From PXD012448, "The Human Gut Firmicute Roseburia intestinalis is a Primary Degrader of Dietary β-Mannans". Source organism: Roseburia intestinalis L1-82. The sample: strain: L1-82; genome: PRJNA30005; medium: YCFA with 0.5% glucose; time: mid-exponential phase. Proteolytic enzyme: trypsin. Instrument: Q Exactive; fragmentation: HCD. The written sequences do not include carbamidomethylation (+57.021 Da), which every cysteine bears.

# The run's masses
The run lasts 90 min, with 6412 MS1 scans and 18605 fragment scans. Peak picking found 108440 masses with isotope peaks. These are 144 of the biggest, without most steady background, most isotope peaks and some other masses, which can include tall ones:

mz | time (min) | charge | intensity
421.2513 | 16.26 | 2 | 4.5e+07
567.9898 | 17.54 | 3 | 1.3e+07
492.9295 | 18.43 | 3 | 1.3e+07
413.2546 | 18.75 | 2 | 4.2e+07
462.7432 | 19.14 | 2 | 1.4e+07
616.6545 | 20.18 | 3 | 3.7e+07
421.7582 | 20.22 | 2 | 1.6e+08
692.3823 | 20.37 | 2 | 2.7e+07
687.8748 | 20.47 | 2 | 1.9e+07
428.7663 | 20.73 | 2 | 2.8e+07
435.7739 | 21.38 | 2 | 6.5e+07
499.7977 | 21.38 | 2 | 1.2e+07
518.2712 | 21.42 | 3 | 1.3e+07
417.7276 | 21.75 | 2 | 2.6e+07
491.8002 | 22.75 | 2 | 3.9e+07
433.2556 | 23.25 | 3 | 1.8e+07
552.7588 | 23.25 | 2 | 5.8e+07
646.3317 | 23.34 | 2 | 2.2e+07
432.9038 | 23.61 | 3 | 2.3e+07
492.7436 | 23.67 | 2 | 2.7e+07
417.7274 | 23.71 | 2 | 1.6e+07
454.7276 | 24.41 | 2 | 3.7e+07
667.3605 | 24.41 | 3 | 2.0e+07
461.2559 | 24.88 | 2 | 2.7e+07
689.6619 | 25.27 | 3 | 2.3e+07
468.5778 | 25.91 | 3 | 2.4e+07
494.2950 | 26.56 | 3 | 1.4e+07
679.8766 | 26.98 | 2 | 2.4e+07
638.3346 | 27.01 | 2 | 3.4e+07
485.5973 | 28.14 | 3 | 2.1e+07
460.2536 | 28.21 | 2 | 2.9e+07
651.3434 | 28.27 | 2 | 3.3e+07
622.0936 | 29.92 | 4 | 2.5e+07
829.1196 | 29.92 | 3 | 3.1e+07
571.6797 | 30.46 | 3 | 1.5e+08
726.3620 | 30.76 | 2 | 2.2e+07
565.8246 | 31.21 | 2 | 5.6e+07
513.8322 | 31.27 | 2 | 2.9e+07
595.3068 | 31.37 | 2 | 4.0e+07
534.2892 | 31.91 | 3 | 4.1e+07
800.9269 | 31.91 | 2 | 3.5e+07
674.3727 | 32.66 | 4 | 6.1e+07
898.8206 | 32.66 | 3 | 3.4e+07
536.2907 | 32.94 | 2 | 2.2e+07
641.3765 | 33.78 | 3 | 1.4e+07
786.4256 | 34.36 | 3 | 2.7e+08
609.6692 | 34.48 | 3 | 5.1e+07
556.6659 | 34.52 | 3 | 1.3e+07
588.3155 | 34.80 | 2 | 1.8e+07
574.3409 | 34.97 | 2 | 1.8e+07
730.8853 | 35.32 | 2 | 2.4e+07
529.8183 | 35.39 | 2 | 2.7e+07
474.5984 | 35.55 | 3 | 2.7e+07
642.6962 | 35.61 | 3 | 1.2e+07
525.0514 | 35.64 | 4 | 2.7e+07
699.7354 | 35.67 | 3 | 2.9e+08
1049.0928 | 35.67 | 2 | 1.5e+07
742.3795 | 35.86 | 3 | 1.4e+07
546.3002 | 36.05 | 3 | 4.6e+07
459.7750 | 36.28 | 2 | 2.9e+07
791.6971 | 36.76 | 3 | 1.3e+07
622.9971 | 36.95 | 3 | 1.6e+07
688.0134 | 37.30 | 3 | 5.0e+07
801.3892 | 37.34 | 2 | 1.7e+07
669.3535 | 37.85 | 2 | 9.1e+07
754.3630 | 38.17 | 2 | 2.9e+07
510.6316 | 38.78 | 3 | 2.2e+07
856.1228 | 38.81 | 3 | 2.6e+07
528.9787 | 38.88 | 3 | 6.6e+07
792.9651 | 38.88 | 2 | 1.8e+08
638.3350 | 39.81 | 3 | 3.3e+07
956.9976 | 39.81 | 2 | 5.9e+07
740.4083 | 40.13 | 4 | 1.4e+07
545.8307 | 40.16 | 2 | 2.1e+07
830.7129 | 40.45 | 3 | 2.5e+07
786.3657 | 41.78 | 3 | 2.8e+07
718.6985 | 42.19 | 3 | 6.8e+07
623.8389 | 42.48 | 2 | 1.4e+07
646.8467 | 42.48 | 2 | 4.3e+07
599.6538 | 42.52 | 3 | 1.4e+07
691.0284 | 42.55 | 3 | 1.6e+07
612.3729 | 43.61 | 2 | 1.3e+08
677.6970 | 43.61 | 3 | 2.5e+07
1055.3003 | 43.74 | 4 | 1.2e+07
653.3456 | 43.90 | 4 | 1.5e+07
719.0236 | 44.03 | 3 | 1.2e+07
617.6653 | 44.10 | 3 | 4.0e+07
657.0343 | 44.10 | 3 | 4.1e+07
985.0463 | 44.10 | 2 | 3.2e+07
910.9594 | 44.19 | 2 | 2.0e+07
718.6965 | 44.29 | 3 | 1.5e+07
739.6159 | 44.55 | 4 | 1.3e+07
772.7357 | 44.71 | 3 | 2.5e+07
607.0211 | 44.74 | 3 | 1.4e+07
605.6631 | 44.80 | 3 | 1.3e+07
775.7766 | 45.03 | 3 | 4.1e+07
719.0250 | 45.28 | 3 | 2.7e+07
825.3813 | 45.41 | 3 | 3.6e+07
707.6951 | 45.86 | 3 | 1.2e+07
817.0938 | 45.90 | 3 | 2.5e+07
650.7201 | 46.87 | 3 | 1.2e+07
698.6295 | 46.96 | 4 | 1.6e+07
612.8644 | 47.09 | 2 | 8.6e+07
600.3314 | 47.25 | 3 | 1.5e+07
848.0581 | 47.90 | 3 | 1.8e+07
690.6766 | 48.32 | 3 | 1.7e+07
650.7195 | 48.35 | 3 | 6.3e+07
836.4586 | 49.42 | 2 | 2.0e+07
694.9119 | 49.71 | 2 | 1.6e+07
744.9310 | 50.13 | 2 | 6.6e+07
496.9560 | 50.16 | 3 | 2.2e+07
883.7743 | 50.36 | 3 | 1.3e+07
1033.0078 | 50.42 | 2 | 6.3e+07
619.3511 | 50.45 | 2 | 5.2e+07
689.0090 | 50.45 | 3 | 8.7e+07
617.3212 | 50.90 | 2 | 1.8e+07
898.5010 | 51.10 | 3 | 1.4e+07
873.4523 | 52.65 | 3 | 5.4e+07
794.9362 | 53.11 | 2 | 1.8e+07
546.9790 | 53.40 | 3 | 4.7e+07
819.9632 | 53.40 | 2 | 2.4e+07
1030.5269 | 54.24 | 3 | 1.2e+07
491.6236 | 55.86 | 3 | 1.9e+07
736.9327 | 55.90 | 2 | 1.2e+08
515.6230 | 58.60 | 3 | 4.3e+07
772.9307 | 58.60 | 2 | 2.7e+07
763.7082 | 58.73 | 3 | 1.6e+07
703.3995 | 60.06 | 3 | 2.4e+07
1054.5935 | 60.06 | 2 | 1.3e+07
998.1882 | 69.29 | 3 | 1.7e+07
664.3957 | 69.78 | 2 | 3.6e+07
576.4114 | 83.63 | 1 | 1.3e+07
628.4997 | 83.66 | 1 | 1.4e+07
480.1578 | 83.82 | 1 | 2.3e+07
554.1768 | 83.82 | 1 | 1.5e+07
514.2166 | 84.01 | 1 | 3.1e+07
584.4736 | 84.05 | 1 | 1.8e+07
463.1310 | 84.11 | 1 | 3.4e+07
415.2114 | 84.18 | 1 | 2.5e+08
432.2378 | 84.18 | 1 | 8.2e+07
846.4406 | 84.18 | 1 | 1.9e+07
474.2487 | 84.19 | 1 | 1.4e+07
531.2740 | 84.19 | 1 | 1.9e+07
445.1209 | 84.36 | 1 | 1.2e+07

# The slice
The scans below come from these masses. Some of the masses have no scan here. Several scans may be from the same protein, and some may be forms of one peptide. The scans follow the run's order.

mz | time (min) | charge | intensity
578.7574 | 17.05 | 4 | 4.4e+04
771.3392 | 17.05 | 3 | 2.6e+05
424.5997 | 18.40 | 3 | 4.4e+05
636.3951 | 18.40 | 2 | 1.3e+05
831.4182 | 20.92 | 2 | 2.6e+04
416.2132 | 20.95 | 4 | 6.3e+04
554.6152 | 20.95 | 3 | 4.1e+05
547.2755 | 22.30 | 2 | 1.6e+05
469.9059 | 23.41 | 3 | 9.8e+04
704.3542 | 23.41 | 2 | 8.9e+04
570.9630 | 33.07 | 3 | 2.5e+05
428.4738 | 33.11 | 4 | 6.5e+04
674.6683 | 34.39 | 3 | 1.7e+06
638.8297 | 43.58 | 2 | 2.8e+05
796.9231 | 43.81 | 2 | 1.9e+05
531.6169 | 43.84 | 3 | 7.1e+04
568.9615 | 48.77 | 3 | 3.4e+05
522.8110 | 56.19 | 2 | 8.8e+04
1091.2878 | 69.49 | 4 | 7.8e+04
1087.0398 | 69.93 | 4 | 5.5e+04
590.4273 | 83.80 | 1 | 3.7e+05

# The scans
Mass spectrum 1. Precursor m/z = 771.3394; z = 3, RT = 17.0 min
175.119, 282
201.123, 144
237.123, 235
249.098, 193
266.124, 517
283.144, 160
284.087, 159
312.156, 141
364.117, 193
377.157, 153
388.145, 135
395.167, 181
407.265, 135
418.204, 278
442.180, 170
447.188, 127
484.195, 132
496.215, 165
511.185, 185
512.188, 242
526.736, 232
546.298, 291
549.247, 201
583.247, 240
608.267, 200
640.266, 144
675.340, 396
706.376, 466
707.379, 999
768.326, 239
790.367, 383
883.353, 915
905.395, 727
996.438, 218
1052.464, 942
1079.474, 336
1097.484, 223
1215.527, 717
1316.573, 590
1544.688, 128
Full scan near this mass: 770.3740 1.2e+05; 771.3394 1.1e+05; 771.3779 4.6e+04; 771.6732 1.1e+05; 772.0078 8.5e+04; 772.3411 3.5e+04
Fragment matches: 1052.464 is y8; 883.353 is b8; 905.395 is y7; 1215.527 is y9; 1316.573 is y10; 266.124 is b2; 675.340 is y5; 790.367 is y6; 1079.474 is b10-H2O; 546.298 is y4; 175.119 is y1; 418.204 is y3; 583.247 is b5; 768.326 is b7; 526.736 is y8++; 1097.484 is b10; 996.438 is b9; 549.247 is b10++; 608.267 is y9++; 249.098 is b2-NH3; 395.167 is b3; 442.180 is b8++; 496.215 is b4; 377.157 is b3-H2O; 640.266 is b6; 388.145 is internal SGQD; 1544.688 is y12
Match: HQETSGQDLTYFDDEKNER
Posterior probability: 99%
Source protein: Glycine--tRNA ligase (glyS, C7GAH5)

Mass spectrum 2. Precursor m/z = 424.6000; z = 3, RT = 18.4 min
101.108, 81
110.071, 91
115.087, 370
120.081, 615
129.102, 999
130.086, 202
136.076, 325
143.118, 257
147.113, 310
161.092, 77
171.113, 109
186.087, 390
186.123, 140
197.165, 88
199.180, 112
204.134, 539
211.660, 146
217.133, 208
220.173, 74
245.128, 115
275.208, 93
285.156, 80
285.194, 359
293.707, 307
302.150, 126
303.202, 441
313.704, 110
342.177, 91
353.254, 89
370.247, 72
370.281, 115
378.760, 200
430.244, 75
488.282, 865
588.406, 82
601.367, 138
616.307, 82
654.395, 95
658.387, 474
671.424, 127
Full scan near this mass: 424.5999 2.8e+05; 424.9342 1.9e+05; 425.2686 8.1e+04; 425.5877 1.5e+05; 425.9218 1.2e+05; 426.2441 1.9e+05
Fragment matches: 129.102 is b2++; 488.282 is y5; 120.081 is imm F; 204.134 is y2; 658.387 is y7; 303.202 is y3; 186.087 is internal GQ; 285.194 is y3-H2O; 147.113 is y1; 143.118 is internal GI-CO; 217.133 is internal PF-CO; 130.086 is y1-NH3; 186.123 is y2-H2O; 601.367 is y6; 671.424 is b6; 302.150 is internal PFG; 370.281 is b3; 245.128 is internal PF; 171.113 is internal GI; 654.395 is b6-NH3; 342.177 is internal GQVG; 353.254 is b3-NH3; 101.108 is a1; 285.156 is internal GQV
Match: KKIPFGIGQVGK
Posterior probability: 99%
Source protein: Glycine--tRNA ligase (glyS, C7GAH5)

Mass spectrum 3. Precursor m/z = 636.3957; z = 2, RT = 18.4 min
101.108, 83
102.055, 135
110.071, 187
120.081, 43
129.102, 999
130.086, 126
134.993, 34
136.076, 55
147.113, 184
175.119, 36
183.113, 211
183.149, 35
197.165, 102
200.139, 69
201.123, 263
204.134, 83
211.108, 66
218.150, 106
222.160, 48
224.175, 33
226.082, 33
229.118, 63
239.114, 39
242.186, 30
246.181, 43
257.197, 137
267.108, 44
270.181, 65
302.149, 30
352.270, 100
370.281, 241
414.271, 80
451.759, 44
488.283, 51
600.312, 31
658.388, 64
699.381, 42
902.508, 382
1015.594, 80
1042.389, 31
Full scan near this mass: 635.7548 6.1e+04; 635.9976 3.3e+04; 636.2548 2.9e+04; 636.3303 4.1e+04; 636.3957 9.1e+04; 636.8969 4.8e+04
The same neutral mass as scan 2, at another charge and at about the same time. Shared peaks include scan 2's b3, y1, y2, y5 and y7.
Fragment matches: 129.102 is y1-H2O; 902.508 is y9; 370.281 is b3; 147.113 is y1; 257.197 is b2; 130.086 is y1-NH3; 352.270 is b3-H2O; 101.108 is a1; 204.134 is y2; 1015.594 is y10; 658.388 is y7; 488.283 is y5; 451.759 is y9++; 120.081 is imm F; 600.312 is internal PFGIGQ; 302.149 is internal PFG
Match: KKIPFGIGQVGK
Posterior probability: 99%
Source protein: Glycine--tRNA ligase (glyS, C7GAH5)

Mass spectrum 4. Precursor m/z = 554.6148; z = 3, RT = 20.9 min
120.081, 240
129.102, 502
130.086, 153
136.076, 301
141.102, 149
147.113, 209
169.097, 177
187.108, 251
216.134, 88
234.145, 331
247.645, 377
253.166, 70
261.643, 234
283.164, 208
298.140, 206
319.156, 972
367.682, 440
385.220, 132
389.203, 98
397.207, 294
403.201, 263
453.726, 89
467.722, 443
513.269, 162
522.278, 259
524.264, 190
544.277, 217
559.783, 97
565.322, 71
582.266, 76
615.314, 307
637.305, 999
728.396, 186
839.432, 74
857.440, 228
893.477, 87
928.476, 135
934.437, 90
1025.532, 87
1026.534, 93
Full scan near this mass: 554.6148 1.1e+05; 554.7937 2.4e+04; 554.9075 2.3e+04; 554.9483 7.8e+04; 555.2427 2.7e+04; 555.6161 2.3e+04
Fragment matches: 637.305 is b5; 319.156 is b5++; 129.102 is y1-H2O; 467.722 is b8++; 367.682 is b6++; 234.145 is y2; 615.314 is y5; 136.076 is imm Y; 397.207 is y3; 403.201 is b7++; 522.278 is b4; 120.081 is imm F; 261.643 is b4++; 857.440 is y7; 544.277 is y4; 147.113 is y1; 298.140 is internal PAE; 524.264 is b9++; 728.396 is y6; 169.097 is internal PA; 513.269 is y9++; 130.086 is y1-NH3; 141.102 is internal PA-CO; 928.476 is y8; 385.220 is b3; 559.783 is b10++; 1026.534 is y9 13C; 934.437 is b8; 216.134 is y2-H2O; 1025.532 is y9; 839.432 is y7-H2O; 253.166 is b2-NH3
Match: LRDHDPAELAFYSK
Posterior probability: 99%
Source protein: Glycine--tRNA ligase (glyS, C7GAH5)

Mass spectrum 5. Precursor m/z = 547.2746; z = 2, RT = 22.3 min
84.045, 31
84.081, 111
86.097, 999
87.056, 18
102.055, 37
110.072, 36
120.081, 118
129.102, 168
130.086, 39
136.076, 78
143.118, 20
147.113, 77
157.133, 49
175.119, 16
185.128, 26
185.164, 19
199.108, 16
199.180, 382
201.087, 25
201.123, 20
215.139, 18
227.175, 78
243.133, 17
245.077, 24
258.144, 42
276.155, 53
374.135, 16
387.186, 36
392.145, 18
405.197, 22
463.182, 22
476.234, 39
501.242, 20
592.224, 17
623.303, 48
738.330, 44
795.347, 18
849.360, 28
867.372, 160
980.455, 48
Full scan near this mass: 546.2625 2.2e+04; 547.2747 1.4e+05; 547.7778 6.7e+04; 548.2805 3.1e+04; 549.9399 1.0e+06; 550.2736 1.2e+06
Fragment matches: 86.097 is imm L/I; 199.180 is a2; 129.102 is y1-H2O; 867.372 is y7; 120.081 is imm F; 84.081 is imm K-NH3; 227.175 is b2; 147.113 is y1; 276.155 is y2; 623.303 is y5; 980.455 is y8; 738.330 is y6; 258.144 is y2-H2O; 130.086 is y1-NH3; 476.234 is y4; 102.055 is imm E; 387.186 is y3-H2O; 84.045 is imm E-H2O; 849.360 is y7-H2O; 201.087 is internal AE; 245.077 is internal ED; 463.182 is internal EDFA; 405.197 is y3; 392.145 is internal EDF; 215.139 is internal IE-CO; 243.133 is internal IE; 374.135 is internal EDF-H2O
Match: IIEDFAEEK
Posterior probability: 99%
Source protein: Glycine--tRNA ligase (glyS, C7GAH5)

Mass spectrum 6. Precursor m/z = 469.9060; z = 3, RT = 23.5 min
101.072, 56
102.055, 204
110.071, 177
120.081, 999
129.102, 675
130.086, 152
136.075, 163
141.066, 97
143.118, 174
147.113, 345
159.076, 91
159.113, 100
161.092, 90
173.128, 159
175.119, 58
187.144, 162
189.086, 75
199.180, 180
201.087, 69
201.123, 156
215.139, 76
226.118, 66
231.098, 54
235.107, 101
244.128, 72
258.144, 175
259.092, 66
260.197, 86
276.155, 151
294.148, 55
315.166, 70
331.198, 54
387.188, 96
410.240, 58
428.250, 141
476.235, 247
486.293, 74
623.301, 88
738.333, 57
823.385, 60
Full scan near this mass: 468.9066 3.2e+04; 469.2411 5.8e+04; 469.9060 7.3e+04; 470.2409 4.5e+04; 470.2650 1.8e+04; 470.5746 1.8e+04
Compared with scan 5, this peptide measures about 314.16 Da heavier. Shared peaks include scan 5's y1, y2, y4, y5 and y6.
Fragment matches: 120.081 is imm F; 129.102 is y1-H2O; 147.113 is y1; 476.235 is y4; 102.055 is imm E; 258.144 is y2-H2O; 130.086 is y1-NH3; 276.155 is y2; 428.250 is b4; 387.188 is y3-H2O; 159.076 is a2; 623.301 is y5; 244.128 is internal DK; 315.166 is b3; 201.087 is internal AE; 259.092 is internal EE; 410.240 is b4-H2O; 738.333 is y6; 231.098 is internal EE-CO
Match: ADKIIEDFAEEK
Posterior probability: 99%
Source protein: Glycine--tRNA ligase (glyS, C7GAH5)

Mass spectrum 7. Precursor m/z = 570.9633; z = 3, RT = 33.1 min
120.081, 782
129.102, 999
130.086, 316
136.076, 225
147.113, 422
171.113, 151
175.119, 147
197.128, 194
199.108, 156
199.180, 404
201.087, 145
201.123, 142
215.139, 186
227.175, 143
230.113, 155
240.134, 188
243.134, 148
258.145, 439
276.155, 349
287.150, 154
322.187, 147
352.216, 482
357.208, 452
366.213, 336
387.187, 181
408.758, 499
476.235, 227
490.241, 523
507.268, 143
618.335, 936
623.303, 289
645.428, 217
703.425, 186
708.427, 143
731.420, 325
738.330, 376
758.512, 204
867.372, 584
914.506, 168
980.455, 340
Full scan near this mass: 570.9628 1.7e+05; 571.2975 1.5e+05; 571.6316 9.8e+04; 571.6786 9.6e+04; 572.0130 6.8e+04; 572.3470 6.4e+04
Against scan 6, the neutral mass is about 303.17 Da heavier. Recurring here: that scan's y1, y2, y4, y5 and y6. Shifted by that mass: scan 6's b3 to 618.335 (b5 here), b4 to 731.420 (b6 here).
Fragment matches: 129.102 is y1-H2O; 618.335 is b5; 120.081 is imm F; 867.372 is y7; 490.241 is b4; 258.145 is y2-H2O; 147.113 is y1; 199.180 is internal II-CO; 738.330 is y6; 276.155 is y2; 980.455 is y8; 366.213 is b6++; 731.420 is b6; 130.086 is y1-NH3; 623.303 is y5; 476.235 is y4; 703.425 is a6; 215.139 is internal IE-CO; 387.187 is y3-H2O; 287.150 is b2-NH3; 243.134 is internal IE; 201.087 is internal AE; 227.175 is internal II
Match: FRADKIIEDFAEEK
Posterior probability: 99%
Source protein: Glycine--tRNA ligase (glyS, C7GAH5)

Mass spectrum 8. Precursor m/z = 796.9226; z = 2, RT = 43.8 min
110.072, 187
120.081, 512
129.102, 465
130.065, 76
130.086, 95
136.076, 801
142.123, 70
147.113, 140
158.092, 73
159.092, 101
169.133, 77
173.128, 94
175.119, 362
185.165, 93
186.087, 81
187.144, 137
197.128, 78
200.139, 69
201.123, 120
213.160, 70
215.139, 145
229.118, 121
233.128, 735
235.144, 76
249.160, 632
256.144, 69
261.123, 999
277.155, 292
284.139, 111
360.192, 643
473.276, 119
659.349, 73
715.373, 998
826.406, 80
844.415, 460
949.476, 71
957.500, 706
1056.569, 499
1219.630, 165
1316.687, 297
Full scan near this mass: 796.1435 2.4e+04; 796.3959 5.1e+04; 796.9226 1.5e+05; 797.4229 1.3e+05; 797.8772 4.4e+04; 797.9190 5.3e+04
Fragment matches: 261.123 is internal PY; 715.373 is y7; 136.076 is imm Y; 233.128 is internal PY-CO; 957.500 is y9; 360.192 is internal PYV; 249.160 is a2; 1056.569 is y10; 844.415 is y8; 175.119 is y1; 1316.687 is y12; 277.155 is b2; 1219.630 is y11; 201.123 is internal SL; 473.276 is internal LPYV; 173.128 is internal SL-CO; 185.165 is internal VI-CO; 826.406 is y8-H2O; 158.092 is y1-NH3; 213.160 is internal VI
Match: YLPYVIEPSLGADR
Posterior probability: 99%
Source protein: Glycine--tRNA ligase (glyS, C7GAH5)

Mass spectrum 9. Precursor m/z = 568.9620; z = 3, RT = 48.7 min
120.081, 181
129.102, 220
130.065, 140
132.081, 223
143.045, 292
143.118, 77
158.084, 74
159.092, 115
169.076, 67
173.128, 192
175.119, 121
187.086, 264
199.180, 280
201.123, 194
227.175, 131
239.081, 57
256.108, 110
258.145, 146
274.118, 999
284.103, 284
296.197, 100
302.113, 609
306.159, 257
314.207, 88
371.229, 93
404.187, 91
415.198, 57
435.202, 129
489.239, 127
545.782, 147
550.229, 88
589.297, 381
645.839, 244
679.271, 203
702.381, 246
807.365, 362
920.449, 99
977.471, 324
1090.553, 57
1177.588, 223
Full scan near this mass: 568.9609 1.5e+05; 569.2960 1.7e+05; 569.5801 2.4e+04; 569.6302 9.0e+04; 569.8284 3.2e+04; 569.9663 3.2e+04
Fragment matches: 274.118 is a2; 302.113 is b2; 589.297 is y10++; 807.365 is y6; 977.471 is y8; 284.103 is b2-H2O; 199.180 is internal LI-CO; 306.159 is y2; 702.381 is y12++; 645.839 is y11++; 1177.588 is y10; 679.271 is y5; 201.123 is internal IS; 173.128 is internal IS-CO; 545.782 is y9++; 258.145 is internal KE; 227.175 is internal LI; 435.202 is y3; 489.239 is y8++; 175.119 is y1; 159.092 is imm W; 296.197 is internal LIS-H2O; 920.449 is y7; 371.229 is internal IKE; 404.187 is y6++; 314.207 is internal LIS; 550.229 is y4; 1090.553 is y9; 415.198 is b3
Match: DWLISLGIKEDEMR
Posterior probability: 99%
Source protein: Glycine--tRNA ligase (glyS, C7GAH5)

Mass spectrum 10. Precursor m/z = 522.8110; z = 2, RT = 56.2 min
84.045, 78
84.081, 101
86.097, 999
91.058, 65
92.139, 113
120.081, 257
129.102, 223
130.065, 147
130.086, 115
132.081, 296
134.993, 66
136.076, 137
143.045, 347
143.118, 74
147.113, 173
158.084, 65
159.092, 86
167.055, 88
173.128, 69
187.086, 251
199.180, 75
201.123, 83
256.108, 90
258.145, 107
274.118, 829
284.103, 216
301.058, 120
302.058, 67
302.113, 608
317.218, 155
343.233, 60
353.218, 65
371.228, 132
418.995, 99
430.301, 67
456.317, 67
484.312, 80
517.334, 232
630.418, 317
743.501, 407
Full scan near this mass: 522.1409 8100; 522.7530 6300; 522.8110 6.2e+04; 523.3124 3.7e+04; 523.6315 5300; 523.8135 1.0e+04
Relative to scan 9, the neutral mass is about 660.26 Da lighter. The peaks in common include scan 9's b2. Moved by the same mass: scan 9's y6 to 147.113 (y1 here), y8 to 317.218 (y3 here), y9 to 430.301 (y4 here), y10 to 517.334 (y5 here).
Fragment matches: 86.097 is imm L/I; 274.118 is a2; 302.113 is b2; 743.501 is y7; 630.418 is y6; 517.334 is y5; 129.102 is y1-H2O; 284.103 is b2-H2O; 147.113 is y1; 317.218 is y3; 371.228 is internal ISLG; 130.086 is y1-NH3; 258.145 is internal SLG; 84.081 is imm K-NH3; 159.092 is imm W; 201.123 is internal IS; 173.128 is internal IS-CO; 430.301 is y4
Match: DWLISLGIK
Posterior probability: 99%
Source protein: Glycine--tRNA ligase (glyS, C7GAH5)

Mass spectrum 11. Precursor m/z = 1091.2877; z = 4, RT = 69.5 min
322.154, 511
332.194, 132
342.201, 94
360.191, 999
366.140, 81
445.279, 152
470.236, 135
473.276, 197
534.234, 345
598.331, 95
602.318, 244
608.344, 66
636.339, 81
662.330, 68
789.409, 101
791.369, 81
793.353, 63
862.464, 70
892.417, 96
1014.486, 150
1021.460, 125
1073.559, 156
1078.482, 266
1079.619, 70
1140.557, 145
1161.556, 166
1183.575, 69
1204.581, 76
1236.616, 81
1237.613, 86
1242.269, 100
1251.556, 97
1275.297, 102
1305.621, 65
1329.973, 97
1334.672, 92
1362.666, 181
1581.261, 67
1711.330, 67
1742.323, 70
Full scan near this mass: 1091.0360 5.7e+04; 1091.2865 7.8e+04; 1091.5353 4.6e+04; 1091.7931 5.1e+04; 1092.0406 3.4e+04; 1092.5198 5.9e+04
Fragment matches: 360.191 is internal PYV; 322.154 is y2; 534.234 is y4; 1078.482 is y9; 602.318 is internal PYVIE; 473.276 is internal LPYV; 1161.556 is y31+++; 445.279 is internal LAFL; 1014.486 is y9-CH4SO; 470.236 is y4-CH4SO; 332.194 is internal LAF; 1021.460 is y8; 1275.297 is y34+++; 1242.269 is y33+++; 598.331 is y5-CH4SO; 342.201 is internal VIE; 791.369 is y6; 636.339 is b5; 1204.581 is y32+++; 662.330 is y5; 608.344 is a5; 1305.621 is y11
Match: YLPYVIEPSLGADRVVLAFLCAAYDEENIGTEEKPDM[+15.9949]R selected as M+2
Posterior probability: 75%
Close rivals: YLPYVIEPSLGADRVVLAFLCAAYDEEN[+0.9840]IGTEEKPDM[+15.9949]R selected as M+1 (15%)
The extra dalton could be deamidation or an isotope peak.
Source protein: Glycine--tRNA ligase (glyS, C7GAH5)

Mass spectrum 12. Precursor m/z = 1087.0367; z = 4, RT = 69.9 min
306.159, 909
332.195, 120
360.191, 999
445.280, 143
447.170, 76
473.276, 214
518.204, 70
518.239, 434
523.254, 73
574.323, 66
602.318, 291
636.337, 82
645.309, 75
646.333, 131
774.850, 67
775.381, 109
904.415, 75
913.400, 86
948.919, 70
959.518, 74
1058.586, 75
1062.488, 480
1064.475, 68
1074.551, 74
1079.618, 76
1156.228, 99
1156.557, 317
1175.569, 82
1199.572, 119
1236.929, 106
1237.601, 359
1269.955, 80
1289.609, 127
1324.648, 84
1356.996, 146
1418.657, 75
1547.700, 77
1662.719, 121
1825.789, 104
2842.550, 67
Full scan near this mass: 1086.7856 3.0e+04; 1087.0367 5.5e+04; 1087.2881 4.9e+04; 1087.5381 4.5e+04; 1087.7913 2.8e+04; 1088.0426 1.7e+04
Fragment matches: 360.191 is internal PYV; 306.159 is y2; 1062.488 is y9; 518.239 is y4; 1156.557 is y31+++ 13C; 602.318 is internal PYVIE; 473.276 is internal LPYV; 445.280 is internal LAFL; 646.333 is y5; 1289.609 is y11; 1662.719 is y14; 332.195 is internal LAF; 775.381 is y6; 1236.929 is y33+++; 1825.789 is y15; 1156.228 is y31+++; 913.400 is y15++; 1175.569 is y10; 636.337 is b5; 1269.955 is y34+++; 1547.700 is y13; 1418.657 is y12; 645.309 is y11++; 904.415 is y7; 948.919 is y16++
Match: YLPYVIEPSLGADRVVLAFLCAAYDEENIGTEEKPDMR selected as M+1
Posterior probability: 90%
Source protein: Glycine--tRNA ligase (glyS, C7GAH5)

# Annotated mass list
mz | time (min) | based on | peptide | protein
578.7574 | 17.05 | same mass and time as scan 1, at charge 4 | HQETSGQDLTYFDDEKNER | glyS
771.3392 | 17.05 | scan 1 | HQETSGQDLTYFDDEKNER | glyS
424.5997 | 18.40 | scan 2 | KKIPFGIGQVGK | glyS
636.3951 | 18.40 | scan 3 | KKIPFGIGQVGK | glyS
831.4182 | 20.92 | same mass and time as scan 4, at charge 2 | LRDHDPAELAFYSK | glyS
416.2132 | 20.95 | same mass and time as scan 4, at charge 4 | LRDHDPAELAFYSK | glyS
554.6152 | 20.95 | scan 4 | LRDHDPAELAFYSK | glyS
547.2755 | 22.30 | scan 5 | IIEDFAEEK | glyS
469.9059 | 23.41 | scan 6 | ADKIIEDFAEEK | glyS
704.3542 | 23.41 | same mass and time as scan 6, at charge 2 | ADKIIEDFAEEK | glyS
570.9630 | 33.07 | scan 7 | FRADKIIEDFAEEK | glyS
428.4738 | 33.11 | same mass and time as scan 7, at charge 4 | FRADKIIEDFAEEK | glyS
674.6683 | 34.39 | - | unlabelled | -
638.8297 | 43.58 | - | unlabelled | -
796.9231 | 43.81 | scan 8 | YLPYVIEPSLGADR | glyS
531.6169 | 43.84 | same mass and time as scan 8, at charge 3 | YLPYVIEPSLGADR | glyS
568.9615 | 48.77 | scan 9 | DWLISLGIKEDEMR | glyS
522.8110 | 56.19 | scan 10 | DWLISLGIK | glyS
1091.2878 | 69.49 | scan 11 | YLPYVIEPSLGADRVVLAFLCAAYDEENIGTEEKPDM[+15.9949]R selected as M+2 (uncertain) | glyS
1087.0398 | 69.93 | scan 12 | YLPYVIEPSLGADRVVLAFLCAAYDEENIGTEEKPDMR selected as M+1 | glyS
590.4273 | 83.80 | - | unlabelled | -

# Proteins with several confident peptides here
- Scans 1, 2, 3, 4, 5, 6, 7, 8, 9, 10, 11 and 12: 10 peptides of Glycine--tRNA ligase (glyS, C7GAH5). These scans cover residues 97-110, 192-203, 248-275 and 305-361 of its 465 residues.